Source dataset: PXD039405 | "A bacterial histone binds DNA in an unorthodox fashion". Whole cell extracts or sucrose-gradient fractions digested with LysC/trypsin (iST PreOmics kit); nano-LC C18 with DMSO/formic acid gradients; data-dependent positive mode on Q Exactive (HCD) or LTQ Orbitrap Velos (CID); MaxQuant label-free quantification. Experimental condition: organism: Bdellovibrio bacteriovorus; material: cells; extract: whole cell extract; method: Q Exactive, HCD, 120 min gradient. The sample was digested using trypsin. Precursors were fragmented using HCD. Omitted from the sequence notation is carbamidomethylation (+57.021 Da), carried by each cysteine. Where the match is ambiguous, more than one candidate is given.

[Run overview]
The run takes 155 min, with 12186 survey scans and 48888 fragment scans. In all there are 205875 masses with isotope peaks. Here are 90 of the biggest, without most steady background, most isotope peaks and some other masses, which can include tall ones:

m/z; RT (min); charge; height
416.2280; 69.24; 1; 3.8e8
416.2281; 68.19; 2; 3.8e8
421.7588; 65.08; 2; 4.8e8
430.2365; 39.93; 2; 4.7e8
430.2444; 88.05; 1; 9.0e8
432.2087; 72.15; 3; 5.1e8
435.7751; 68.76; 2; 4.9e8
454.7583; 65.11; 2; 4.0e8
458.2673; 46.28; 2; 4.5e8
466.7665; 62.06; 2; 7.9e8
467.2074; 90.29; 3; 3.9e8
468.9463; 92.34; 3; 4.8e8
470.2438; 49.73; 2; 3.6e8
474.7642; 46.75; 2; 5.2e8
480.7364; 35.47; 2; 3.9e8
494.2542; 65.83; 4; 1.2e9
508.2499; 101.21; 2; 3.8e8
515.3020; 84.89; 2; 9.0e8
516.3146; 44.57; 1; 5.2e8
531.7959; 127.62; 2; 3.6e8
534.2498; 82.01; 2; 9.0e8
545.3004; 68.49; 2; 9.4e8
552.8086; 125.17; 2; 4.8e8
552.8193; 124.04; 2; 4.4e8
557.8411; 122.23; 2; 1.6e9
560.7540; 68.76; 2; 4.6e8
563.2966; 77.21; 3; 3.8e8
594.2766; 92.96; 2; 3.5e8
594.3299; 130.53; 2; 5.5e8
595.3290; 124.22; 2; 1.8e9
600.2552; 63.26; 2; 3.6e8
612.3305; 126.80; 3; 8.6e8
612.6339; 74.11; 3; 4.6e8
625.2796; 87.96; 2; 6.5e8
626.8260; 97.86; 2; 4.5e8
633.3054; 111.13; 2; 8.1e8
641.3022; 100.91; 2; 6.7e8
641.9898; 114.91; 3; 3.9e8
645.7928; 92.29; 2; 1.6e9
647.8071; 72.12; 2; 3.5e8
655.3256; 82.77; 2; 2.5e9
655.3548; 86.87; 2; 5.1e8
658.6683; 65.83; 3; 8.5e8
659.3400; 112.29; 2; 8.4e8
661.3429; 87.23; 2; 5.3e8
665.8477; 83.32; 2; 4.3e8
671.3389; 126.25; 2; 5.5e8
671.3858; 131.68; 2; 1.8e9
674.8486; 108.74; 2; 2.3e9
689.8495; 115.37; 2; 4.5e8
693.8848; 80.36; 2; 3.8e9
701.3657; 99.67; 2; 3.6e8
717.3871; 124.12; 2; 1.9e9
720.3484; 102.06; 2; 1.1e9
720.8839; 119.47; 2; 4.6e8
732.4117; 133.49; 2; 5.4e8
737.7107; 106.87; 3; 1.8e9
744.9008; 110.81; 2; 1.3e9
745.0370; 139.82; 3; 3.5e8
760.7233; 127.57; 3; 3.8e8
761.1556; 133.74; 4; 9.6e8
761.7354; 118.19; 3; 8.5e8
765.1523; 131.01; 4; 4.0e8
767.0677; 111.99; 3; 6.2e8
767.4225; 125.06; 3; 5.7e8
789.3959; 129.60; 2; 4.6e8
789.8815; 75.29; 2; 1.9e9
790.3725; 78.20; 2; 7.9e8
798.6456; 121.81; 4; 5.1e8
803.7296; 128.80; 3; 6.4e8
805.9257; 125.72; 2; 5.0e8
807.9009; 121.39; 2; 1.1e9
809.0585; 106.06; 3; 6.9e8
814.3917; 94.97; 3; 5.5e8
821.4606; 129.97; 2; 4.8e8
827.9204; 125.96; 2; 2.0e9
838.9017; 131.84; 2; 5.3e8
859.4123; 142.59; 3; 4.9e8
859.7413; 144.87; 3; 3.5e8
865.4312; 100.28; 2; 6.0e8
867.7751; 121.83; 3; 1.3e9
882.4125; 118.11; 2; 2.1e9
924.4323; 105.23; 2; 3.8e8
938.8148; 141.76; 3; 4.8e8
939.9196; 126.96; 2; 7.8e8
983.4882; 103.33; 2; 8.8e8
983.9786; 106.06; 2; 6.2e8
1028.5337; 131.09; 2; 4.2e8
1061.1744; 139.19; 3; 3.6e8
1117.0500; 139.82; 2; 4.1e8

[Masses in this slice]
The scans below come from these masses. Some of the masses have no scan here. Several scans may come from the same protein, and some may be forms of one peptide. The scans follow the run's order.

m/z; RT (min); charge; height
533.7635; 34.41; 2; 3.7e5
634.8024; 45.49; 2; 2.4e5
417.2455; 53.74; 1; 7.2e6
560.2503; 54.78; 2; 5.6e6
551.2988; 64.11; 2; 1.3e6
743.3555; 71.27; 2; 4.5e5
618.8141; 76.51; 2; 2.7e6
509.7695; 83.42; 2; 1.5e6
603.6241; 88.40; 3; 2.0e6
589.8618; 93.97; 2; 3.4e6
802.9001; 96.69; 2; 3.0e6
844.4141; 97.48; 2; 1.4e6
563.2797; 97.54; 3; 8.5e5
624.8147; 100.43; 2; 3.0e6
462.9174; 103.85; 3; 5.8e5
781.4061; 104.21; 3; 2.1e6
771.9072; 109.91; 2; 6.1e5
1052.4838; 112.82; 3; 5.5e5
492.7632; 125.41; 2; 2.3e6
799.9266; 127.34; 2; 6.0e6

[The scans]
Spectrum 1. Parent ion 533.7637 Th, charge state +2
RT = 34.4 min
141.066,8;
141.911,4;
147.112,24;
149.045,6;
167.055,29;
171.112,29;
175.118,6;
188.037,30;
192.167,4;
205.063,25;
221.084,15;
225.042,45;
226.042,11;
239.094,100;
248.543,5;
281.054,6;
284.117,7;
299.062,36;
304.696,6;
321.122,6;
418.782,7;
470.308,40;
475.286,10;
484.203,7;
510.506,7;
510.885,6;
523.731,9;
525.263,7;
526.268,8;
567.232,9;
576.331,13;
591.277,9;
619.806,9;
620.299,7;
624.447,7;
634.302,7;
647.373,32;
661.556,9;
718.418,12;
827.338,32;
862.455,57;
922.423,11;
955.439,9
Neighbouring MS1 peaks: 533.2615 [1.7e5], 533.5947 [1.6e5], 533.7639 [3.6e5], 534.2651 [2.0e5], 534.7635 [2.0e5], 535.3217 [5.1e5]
Putative IDs: {"GM(+15.99)GSAATSAAVK": 0.99}
From: Uncharacterized protein (Bd0082, Q6MRJ7)
What each peak is:
141.066	b2-64
147.112	y1
205.063	b2
475.286	y5
576.331	y6
647.373	y7
718.418	y8
862.455	y10

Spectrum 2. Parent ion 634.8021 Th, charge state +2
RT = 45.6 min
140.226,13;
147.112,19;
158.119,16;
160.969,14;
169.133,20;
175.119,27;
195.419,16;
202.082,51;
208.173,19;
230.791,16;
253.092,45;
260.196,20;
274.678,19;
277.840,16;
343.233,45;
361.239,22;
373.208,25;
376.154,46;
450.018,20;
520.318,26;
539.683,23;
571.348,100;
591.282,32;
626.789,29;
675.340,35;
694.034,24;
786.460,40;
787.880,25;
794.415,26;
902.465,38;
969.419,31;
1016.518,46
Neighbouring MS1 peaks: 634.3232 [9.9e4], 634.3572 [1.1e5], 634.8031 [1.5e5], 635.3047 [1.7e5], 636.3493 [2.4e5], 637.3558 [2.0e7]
Putative IDs: {"DHNNLGSNELR": 0.85}
From: histidine kinase (Bd1506, Q6MMW7)
What each peak is:
175.119	y1
253.092	b2
675.340	y6
902.465	y8
1016.518	y9

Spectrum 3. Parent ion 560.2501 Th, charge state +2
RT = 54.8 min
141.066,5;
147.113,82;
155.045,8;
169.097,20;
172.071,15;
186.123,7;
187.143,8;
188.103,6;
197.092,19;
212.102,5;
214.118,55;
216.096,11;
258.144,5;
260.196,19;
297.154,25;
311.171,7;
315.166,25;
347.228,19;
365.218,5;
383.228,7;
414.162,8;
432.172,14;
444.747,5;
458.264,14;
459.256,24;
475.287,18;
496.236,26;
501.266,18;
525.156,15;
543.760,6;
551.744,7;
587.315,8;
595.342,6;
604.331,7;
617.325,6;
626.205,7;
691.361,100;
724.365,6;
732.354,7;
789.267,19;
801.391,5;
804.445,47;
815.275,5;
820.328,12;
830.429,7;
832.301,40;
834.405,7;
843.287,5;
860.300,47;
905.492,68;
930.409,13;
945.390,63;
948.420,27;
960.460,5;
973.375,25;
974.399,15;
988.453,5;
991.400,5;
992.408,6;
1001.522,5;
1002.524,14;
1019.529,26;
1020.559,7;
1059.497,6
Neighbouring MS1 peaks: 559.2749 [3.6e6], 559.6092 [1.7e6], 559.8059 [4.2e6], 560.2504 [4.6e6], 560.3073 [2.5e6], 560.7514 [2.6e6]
Putative IDs: unassigned
Several fragments fit a peptide of similar m/z: VNTLSEQSIK, charge 2, m/z 559.81; its peaks: y1 147.113, b2 214.118, y2 260.196, b3 315.166, y3 347.228, y4 475.287, y5 604.331, y6 691.361, y7 804.445, y8 905.492

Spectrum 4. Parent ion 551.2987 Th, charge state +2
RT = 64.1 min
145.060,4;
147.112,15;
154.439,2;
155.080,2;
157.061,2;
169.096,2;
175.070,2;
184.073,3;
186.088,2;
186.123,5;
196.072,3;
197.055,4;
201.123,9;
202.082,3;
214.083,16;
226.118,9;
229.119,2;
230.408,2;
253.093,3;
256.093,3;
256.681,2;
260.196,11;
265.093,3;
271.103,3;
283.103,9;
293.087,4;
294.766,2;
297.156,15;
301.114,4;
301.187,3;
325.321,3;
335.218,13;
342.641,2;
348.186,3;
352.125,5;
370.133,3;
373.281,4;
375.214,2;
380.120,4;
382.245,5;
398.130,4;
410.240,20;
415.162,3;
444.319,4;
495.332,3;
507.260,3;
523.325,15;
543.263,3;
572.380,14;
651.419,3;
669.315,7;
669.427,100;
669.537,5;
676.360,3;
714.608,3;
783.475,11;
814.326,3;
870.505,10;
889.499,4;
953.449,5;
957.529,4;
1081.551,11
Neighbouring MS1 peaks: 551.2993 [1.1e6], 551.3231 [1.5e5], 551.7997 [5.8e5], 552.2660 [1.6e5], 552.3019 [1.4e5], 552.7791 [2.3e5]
Putative IDs: {"GSSSNPGAALLK": 0.99}
From: Uncharacterized protein (Bd0082, Q6MRJ7)
What each peak is:
145.060	b2
147.112	y1
155.080	int PG
157.061	int SS-18
175.070	int SS
184.073	int SN-18
202.082	int SN
214.083	b3-18
226.118	int PGA
260.196	y2
297.156	int PGAA
301.114	b4-18
335.218	y7^2
373.281	y3
410.240	int PGAAL
415.162	b5-18
444.319	y4
523.325	int PGAALL
572.380	y6
669.427	y7
783.475	y8
870.505	y9
957.529	y10

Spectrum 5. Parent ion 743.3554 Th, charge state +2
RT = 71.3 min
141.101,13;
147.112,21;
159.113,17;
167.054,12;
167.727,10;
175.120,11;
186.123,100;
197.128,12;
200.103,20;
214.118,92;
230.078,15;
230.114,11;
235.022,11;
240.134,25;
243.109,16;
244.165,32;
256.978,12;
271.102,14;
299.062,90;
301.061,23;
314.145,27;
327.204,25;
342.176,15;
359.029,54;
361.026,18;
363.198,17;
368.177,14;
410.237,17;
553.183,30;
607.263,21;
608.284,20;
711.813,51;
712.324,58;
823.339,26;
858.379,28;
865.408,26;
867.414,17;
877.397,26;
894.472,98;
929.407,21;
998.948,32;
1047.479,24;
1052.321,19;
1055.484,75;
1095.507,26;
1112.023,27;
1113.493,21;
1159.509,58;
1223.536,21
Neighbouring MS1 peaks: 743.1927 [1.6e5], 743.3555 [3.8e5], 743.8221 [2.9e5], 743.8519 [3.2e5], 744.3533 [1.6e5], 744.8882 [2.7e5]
Putative IDs: {"NVITEASYTM(+15.99)AGGR": 0.90}
From: Uncharacterized protein (Bd0082, Q6MRJ7)
What each peak is:
175.120	y1
186.123	a2
214.118	b2
327.204	b3
410.237	b4-18
608.284	y6
858.379	y8
1095.507	y11-64
1159.509	y11

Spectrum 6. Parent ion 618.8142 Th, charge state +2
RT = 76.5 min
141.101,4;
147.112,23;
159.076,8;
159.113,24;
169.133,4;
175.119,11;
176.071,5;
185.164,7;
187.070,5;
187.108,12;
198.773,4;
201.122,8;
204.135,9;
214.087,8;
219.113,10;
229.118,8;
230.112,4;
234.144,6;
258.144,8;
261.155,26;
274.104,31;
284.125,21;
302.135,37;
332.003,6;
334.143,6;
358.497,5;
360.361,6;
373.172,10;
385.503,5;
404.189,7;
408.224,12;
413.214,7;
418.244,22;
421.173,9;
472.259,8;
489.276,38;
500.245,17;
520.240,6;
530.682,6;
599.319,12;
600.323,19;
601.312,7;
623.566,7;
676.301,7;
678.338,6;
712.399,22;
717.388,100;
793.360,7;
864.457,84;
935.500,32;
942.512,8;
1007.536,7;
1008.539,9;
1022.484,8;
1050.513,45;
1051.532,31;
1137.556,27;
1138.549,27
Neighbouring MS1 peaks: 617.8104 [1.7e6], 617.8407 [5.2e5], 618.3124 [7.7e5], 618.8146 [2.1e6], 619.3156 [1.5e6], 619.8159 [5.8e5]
Putative IDs: {"VSDAFVEAGSVR": 0.99}
From: FusA/NodT family protein (Bd0707, Q6MPY1)
What each peak is:
159.076	int DA-28
159.113	a2
175.119	y1
187.070	int DA
187.108	b2
201.122	int VE-28
219.113	int AF
229.118	int VE
274.104	int SDA
284.125	b3-18
302.135	b3
373.172	b4
418.244	y4
421.173	int SDAF
489.276	y5
520.240	b5
717.388	y7
864.457	y8
935.500	y9
1050.513	y10
1137.556	y11
1138.549	y11 iso1

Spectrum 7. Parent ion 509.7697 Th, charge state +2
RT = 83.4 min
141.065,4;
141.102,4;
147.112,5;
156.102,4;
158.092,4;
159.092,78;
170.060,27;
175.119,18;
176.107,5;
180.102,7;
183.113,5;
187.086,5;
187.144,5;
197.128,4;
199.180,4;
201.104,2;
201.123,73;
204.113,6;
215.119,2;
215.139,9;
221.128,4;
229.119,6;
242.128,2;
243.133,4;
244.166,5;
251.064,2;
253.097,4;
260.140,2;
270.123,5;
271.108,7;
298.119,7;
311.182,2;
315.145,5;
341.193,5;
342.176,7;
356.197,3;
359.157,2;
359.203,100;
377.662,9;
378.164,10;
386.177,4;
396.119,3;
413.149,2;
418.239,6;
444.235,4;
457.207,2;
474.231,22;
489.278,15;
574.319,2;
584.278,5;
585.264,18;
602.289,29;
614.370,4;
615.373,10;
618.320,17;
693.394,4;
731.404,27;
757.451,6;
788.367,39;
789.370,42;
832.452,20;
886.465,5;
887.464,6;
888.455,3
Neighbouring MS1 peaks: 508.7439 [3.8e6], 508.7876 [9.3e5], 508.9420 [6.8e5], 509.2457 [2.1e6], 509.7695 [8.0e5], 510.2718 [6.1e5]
Putative IDs: {"WTLEASGVR": 0.99}
From: Uncharacterized protein (Bd0082, Q6MRJ7)
What each peak is:
158.092	y1-17
159.092	imm. W
175.119	y1
260.140	a2
270.123	b2-18
418.239	y4
489.278	y5
618.320	y6
731.404	y7
832.452	y8

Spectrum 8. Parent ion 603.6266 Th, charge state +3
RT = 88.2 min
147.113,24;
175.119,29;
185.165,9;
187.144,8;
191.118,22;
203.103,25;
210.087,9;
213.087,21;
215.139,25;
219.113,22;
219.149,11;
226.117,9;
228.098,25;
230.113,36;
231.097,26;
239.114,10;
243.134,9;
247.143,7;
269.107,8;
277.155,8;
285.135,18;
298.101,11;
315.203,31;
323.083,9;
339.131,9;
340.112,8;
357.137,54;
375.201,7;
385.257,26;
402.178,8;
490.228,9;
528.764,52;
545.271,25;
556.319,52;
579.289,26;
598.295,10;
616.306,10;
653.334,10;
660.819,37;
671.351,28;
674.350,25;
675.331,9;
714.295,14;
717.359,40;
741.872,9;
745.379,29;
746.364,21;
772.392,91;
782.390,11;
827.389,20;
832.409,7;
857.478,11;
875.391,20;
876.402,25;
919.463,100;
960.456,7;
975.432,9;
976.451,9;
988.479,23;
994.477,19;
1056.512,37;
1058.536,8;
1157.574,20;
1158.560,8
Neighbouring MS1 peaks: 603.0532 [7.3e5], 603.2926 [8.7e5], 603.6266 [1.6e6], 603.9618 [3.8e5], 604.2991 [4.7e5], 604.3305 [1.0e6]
Putative IDs: {"GSTEIYTHFTDGNPIR via the M+1 peak": 0.99}
From: Uncharacterized protein (Bd0082, Q6MRJ7)
What each peak is:
175.119	y1
203.103	int TE-28
213.087	int TE-18
215.139	int EI-28
228.098	b3-18
231.097	int TE
239.114	int TH
243.134	int EI
277.155	int IY
285.135	int HF
357.137	b4-18
385.257	y3
402.178	int YTH
528.764	y9^2
556.319	y5
579.289	y10^2
653.334	y6-18
660.819	y11^2
671.351	y6
717.359	y12^2
772.392	y7
832.409	y14^2
919.463	y8
1056.512	y9
1157.574	y10

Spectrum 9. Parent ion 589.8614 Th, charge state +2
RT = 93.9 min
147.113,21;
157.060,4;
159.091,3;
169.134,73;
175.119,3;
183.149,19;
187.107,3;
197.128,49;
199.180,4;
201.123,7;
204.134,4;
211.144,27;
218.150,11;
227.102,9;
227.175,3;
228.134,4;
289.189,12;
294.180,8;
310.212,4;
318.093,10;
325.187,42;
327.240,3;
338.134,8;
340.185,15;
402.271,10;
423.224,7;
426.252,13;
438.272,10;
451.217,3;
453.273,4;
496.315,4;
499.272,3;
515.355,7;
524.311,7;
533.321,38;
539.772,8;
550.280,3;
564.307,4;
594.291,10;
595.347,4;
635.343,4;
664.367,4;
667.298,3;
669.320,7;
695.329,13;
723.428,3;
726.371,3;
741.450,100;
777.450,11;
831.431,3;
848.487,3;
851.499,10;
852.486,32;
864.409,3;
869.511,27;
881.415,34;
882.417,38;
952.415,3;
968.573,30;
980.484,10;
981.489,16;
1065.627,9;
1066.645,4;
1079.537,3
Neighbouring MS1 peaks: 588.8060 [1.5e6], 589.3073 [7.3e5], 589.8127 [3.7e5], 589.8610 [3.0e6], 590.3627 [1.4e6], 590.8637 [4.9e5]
Putative IDs: {"IPVQPELLAAK": 0.99}
From: Uncharacterized protein (Bd0082, Q6MRJ7)
What each peak is:
147.113	y1
183.149	a2
199.180	int LL-28
201.123	y2-17
211.144	b2
218.150	y2
227.102	int PE
227.175	int LL
228.134	int VQ
289.189	y3
310.212	b3
325.187	int PVQ
340.185	int PEL
402.271	y4
426.252	y8-18^2
438.272	b4
453.273	int PELL
515.355	y5
524.311	y10-18^2
533.321	y10^2
595.347	int PELLAA
664.367	b6
741.450	y7
777.450	b7
851.499	y8-18
852.486	y8-17
869.511	y8
968.573	y9
1065.627	y10
Likely co-fragmented peptide: VPVWTGNEFK, charge 2, m/z 588.81; its peaks: b2 197.128, y2 294.180, y3 423.224, y5 594.291, y7 881.415, y8 980.484

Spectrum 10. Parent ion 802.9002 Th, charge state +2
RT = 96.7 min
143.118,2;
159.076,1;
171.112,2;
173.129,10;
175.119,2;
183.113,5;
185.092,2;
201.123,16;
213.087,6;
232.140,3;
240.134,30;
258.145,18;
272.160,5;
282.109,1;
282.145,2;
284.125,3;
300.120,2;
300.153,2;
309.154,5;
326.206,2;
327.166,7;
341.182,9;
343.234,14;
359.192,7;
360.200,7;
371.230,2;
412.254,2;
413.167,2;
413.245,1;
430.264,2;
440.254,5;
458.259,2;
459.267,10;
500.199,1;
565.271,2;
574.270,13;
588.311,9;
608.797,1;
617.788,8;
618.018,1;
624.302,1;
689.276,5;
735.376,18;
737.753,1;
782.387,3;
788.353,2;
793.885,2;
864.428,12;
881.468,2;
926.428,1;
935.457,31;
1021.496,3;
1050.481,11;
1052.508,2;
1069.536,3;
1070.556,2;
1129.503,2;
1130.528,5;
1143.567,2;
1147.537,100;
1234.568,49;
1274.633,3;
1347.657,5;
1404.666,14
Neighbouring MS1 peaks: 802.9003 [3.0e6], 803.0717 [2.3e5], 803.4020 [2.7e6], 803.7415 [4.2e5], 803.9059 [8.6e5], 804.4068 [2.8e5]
Putative IDs: {"VTGLSPDAEFEVQGR": 0.99}
From: FusA/NodT family protein (Bd0707, Q6MPY1)
What each peak is:
143.118	int GL-28
159.076	int TG
171.112	int GL
173.129	a2
175.119	y1
183.113	b2-18
185.092	int SP
201.123	b2
213.087	int PD
232.140	y2
240.134	b3-18
258.145	b3
272.160	int TGL
282.109	int SPD-18
284.125	int PDA
300.120	int SPD
343.234	a4
359.192	int TGLS
360.200	y3
371.230	b4
413.167	int PDAE
430.264	a5
440.254	b5-18
458.259	b5
459.267	y4
565.271	y10-18^2
574.270	y10^2
588.311	y5
617.788	y11^2
689.276	int PDAEFE
735.376	y6
793.885	prec-18^2
864.428	y7
935.457	y8
1050.481	y9
1147.537	y10
1234.568	y11
1347.657	y12
1404.666	y13

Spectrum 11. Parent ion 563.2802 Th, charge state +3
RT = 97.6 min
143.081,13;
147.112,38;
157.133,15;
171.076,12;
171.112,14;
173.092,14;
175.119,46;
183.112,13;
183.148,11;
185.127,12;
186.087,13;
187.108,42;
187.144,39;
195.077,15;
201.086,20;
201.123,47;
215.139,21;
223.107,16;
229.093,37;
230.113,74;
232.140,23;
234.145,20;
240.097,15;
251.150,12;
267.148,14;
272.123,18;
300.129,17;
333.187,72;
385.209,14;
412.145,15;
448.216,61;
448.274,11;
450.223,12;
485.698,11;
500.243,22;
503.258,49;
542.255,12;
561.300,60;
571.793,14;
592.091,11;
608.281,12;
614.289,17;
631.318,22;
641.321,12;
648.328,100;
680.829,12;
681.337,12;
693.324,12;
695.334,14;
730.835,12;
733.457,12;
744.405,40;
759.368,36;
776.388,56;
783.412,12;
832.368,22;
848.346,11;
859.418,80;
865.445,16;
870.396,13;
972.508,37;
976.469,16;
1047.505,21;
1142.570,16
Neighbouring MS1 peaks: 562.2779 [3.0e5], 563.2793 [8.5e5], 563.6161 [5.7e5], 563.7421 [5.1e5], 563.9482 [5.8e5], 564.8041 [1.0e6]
Putative IDs: {"NNAELVAAEQSLDSAR": 0.99}
From: FusA/NodT family protein (Bd0707, Q6MPY1)
What each peak is:
175.119	y1
229.093	b2
272.123	int AAE
300.129	b3
333.187	y3
412.145	b4-17
448.216	y4
542.255	b5
561.300	y5
641.321	b6
648.328	y6
695.334	b7-17
759.368	y7-17
776.388	y7
976.469	y9
1047.505	y10

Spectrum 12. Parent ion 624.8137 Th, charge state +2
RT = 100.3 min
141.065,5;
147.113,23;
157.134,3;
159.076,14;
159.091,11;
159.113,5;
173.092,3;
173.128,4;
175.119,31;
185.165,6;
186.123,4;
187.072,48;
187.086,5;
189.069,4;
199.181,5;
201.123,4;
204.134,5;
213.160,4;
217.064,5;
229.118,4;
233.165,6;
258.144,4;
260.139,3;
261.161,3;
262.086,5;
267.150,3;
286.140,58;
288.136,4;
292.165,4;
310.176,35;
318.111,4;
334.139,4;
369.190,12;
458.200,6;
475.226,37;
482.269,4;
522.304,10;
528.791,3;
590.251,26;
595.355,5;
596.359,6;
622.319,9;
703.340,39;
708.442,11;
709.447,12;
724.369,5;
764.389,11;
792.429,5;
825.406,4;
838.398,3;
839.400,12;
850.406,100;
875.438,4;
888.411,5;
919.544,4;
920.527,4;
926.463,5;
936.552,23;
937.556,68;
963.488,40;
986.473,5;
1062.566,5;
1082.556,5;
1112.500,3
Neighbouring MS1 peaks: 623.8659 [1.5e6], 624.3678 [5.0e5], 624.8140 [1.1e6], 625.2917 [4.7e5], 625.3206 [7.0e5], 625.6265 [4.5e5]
Putative IDs: {"GEVIFLDQGDR": 0.99}
From: Uncharacterized protein (Bd0082, Q6MRJ7)
What each peak is:
159.076	a2
175.119	y1
185.165	int VI-28
187.072	b2
201.123	int EV-28
213.160	int VI
229.118	int EV
233.165	int IF-28
258.144	a3
261.161	int IF
286.140	b3
458.200	y4-17
475.226	y4
590.251	y5
703.340	y6
850.406	y7
963.488	y8
1062.566	y9
Likely co-fragmented peptide: RPDLILLDYK, charge 2, m/z 623.36; its peaks: y1 147.113, y2 310.176, b3 369.190, b4 482.269, b5 595.355, b6 708.442, b8 936.552

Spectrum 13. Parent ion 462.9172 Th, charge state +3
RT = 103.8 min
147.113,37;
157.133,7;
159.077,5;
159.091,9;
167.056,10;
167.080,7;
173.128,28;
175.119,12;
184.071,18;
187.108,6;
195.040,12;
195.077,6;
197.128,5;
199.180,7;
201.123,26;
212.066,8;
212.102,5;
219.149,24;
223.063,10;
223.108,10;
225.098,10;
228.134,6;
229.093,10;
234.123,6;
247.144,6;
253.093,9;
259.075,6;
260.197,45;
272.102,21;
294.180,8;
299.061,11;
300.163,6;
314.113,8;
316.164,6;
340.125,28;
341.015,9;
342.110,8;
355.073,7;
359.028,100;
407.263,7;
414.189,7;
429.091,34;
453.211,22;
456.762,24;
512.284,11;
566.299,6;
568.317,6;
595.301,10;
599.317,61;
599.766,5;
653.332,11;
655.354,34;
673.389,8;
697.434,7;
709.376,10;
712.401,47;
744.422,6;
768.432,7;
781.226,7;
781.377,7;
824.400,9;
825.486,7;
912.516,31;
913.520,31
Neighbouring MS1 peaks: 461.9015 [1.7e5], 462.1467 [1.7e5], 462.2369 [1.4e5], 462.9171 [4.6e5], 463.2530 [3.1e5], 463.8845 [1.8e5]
Putative IDs: {"NNFVSLISHDLK": 0.99}
From: histidine kinase (Bd1506, Q6MMW7)
What each peak is:
147.113	y1
212.066	b2-17
229.093	b2
260.197	y2
300.163	y5^2
340.125	int SHD
453.211	int ISHD
456.762	y8^2
512.284	y4
599.317	y5
712.401	y6
825.486	y7
912.516	y8
913.520	y8 iso1

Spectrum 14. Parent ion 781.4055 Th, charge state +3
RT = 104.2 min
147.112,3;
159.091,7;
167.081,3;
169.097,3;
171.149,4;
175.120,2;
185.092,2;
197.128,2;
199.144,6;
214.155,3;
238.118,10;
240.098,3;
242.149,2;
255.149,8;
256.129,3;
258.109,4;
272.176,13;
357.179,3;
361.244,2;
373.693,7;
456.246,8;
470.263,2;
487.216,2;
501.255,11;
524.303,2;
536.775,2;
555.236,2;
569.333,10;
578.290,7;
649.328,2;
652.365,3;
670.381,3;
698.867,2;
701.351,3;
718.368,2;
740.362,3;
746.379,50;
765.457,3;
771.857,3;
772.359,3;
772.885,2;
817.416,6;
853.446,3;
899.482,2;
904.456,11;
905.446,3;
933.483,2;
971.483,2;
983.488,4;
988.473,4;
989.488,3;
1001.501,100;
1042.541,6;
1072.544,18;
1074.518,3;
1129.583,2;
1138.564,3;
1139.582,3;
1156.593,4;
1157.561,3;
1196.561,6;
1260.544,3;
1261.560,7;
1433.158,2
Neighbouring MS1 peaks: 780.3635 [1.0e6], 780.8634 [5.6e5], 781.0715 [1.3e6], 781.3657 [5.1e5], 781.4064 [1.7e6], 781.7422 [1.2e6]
Putative IDs: {"VVEQITLDGSNIAPSAPAAASSSR via the M+1 peak": 0.99}
From: Uncharacterized protein (Bd0082, Q6MRJ7)
What each peak is:
167.081	int PS-18
169.097	int AP
171.149	a2
175.120	y1
185.092	int PS
199.144	b2
214.155	int QI-28
238.118	int APS-18
240.098	int EQ-18
242.149	int QI
256.129	int APS
258.109	int EQ
357.179	int VEQ
373.693	y8^2
456.246	b4
470.263	int VEQI
501.255	y11^2
536.775	y12^2
569.333	b5
578.290	y6
649.328	y7
652.365	b6-18
670.381	b6
746.379	y8
765.457	b7-18
817.416	y9
904.456	y10
983.488	y11-18
1001.501	y11
1042.541	b10
1072.544	y12
1138.564	b11-18
1156.593	b11

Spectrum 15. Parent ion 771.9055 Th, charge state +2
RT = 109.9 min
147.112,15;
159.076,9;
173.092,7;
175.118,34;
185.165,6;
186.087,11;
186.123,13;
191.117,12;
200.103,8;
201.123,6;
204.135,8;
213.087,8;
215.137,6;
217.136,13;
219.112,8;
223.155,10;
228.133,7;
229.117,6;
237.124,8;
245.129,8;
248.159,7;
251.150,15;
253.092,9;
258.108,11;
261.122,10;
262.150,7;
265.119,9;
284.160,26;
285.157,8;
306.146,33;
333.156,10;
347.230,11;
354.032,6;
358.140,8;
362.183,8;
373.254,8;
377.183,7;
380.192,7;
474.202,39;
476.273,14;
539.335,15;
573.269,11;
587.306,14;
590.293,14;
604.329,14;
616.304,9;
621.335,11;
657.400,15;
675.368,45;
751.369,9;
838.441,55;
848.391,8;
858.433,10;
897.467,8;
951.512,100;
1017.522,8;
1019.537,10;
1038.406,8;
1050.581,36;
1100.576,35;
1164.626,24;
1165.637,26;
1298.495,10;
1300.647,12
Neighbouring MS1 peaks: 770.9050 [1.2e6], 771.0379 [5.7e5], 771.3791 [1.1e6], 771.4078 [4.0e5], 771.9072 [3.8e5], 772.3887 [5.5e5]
Putative IDs: {"SAFANVIYAQESLK via the M+2 peak": 0.99}
From: FusA/NodT family protein (Bd0707, Q6MPY1)
What each peak is:
147.112	y1
159.076	b2
186.087	int AN
191.117	int AF-28
200.103	int AQ
201.123	int SL
219.112	int AF
258.108	int QE
285.157	int ANV
306.146	b3
333.156	int FAN
347.230	y3
377.183	b4
474.202	b5-17
476.273	y4
573.269	b6-17
587.306	y5-17
590.293	b6
604.329	y5
675.368	y6
838.441	y7
951.512	y8
1050.581	y9
1164.626	y10
1165.637	y10 iso1

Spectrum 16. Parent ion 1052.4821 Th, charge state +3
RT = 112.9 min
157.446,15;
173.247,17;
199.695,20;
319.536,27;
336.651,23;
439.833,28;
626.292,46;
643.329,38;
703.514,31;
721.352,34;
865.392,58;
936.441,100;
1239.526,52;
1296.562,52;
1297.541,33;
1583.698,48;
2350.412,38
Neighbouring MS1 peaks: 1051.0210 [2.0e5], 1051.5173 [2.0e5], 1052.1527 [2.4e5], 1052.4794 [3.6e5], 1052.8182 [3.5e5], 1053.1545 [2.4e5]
Putative IDs: {"MANNLVGAMNTQALAATDAGSSEAGSGSSEVSR via the M+1 peak": 0.35, "MANNLVGAMN(+0.98)TQALAATDAGSSEAGSGSSEVSR": 0.15}
The extra dalton could be deamidation or an isotope peak.
From: Uncharacterized protein (Bd0082, Q6MRJ7), if the peptide is right
What each peak is (best match):
626.292	b6-17
643.329	b6
721.352	y7
865.392	y9
936.441	y10
1239.526	y13
1296.562	y14
1583.698	y17

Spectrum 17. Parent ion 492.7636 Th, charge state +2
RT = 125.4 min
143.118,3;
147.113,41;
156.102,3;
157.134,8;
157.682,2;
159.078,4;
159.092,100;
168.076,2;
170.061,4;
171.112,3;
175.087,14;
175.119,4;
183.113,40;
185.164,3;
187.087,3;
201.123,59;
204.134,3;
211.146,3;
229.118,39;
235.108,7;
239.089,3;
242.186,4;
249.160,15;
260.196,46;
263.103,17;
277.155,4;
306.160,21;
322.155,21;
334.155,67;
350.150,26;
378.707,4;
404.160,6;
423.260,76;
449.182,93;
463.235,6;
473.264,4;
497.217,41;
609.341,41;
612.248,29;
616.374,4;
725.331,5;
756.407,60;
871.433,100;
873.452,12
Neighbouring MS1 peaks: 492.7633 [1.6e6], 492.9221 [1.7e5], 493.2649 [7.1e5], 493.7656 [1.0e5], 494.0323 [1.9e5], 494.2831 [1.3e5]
Putative IDs: {"IDFWYLK": 0.99}
From: Uncharacterized protein (Bd0082, Q6MRJ7)
What each peak is:
147.113	y1
159.092	imm. W
201.123	a2
229.118	b2
235.108	int DF-28
242.186	y2-18
249.160	int YL-28
260.196	y2
263.103	int DF
277.155	int YL
306.160	int FW-28
322.155	int WY-28
334.155	int FW
350.150	int WY
378.707	y5^2
423.260	y3
449.182	int DFW
463.235	int WYL
497.217	int FWY
609.341	y4
612.248	int DFWY
725.331	b5
756.407	y5
871.433	y6

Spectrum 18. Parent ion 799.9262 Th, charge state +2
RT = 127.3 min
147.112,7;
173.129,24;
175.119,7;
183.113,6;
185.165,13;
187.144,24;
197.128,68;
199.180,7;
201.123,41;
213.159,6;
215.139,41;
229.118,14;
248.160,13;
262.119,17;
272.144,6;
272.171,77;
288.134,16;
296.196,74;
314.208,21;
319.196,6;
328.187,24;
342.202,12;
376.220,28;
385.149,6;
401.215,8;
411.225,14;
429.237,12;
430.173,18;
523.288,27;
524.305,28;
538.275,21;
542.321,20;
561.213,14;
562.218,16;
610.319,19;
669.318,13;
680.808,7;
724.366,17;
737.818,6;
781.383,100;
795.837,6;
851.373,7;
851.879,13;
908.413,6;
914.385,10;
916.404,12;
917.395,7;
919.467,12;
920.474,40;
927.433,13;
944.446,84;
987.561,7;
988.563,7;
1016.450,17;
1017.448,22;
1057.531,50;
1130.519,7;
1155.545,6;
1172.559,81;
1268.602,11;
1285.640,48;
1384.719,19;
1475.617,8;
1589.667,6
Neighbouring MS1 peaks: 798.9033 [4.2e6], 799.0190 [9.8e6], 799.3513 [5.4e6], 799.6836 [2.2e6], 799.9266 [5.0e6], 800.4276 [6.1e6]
Putative IDs: {"ITVLDLYGNSFGATK": 0.99}
From: Uncharacterized protein (Bd0082, Q6MRJ7)
What each peak is:
147.112	y1
173.129	int TV-28
183.113	int TV-18
185.165	int VL-28
187.144	a2
197.128	b2-18
201.123	int TV
213.159	int VL
215.139	b2
229.118	int LD
248.160	y2
296.196	b3-18
314.208	b3
319.196	y3
328.187	int VLD
342.202	int LDL
376.220	y4
429.237	int TVLD
523.288	y5
524.305	b5-18
542.321	b5
610.319	y6
724.366	y7
781.383	y8
944.446	y9
1057.531	y10
1172.559	y11
1285.640	y12
1384.719	y13

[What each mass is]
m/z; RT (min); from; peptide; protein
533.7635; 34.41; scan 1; GM(+15.99)GSAATSAAVK; Uncharacterized protein (Q6MRJ7)
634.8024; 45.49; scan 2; DHNNLGSNELR; histidine kinase (Q6MMW7)
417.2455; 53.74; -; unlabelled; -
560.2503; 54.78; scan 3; unlabelled; -
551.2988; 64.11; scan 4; GSSSNPGAALLK; Uncharacterized protein (Q6MRJ7)
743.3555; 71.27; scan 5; NVITEASYTM(+15.99)AGGR; Uncharacterized protein (Q6MRJ7)
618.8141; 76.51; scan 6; VSDAFVEAGSVR; FusA/NodT family protein (Q6MPY1)
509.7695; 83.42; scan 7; WTLEASGVR; Uncharacterized protein (Q6MRJ7)
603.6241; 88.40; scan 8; GSTEIYTHFTDGNPIR via the M+1 peak; Uncharacterized protein (Q6MRJ7)
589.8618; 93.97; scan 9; IPVQPELLAAK; Uncharacterized protein (Q6MRJ7)
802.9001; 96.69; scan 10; VTGLSPDAEFEVQGR; FusA/NodT family protein (Q6MPY1)
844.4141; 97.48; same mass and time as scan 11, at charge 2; NNAELVAAEQSLDSAR; FusA/NodT family protein (Q6MPY1)
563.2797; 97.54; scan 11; NNAELVAAEQSLDSAR; FusA/NodT family protein (Q6MPY1)
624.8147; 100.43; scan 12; GEVIFLDQGDR; Uncharacterized protein (Q6MRJ7)
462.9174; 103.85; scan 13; NNFVSLISHDLK; histidine kinase (Q6MMW7)
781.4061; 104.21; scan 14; VVEQITLDGSNIAPSAPAAASSSR via the M+1 peak; Uncharacterized protein (Q6MRJ7)
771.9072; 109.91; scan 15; SAFANVIYAQESLK via the M+2 peak; FusA/NodT family protein (Q6MPY1)
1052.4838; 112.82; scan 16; MANNLVGAMNTQALAATDAGSSEAGSGSSEVSR via the M+1 peak (only a guess); Uncharacterized protein (Q6MRJ7), if the peptide is right
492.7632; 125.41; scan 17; IDFWYLK; Uncharacterized protein (Q6MRJ7)
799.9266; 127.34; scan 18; ITVLDLYGNSFGATK; Uncharacterized protein (Q6MRJ7)

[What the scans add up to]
- Scans 1, 4, 5, 7, 8, 9, 12, 14, 17 and 18: 10 peptides of Uncharacterized protein (Bd0082, Q6MRJ7). These scans cover residues 61-67, 69-84, 93-115, 205-215, 365-376, 484-495, 507-530 and 655-680 of its 685 residues. Scan 16 may belong here too.
- Scans 2 and 13: 2 peptides of histidine kinase (Bd1506, Q6MMW7). These scans cover residues 174-184 and 395-406 of its 622 residues.
- Scans 6, 10, 11 and 15: 4 peptides of FusA/NodT family protein (Bd0707, Q6MPY1). These scans cover residues 47-62, 142-155, 216-230 and 359-370 of its 426 residues.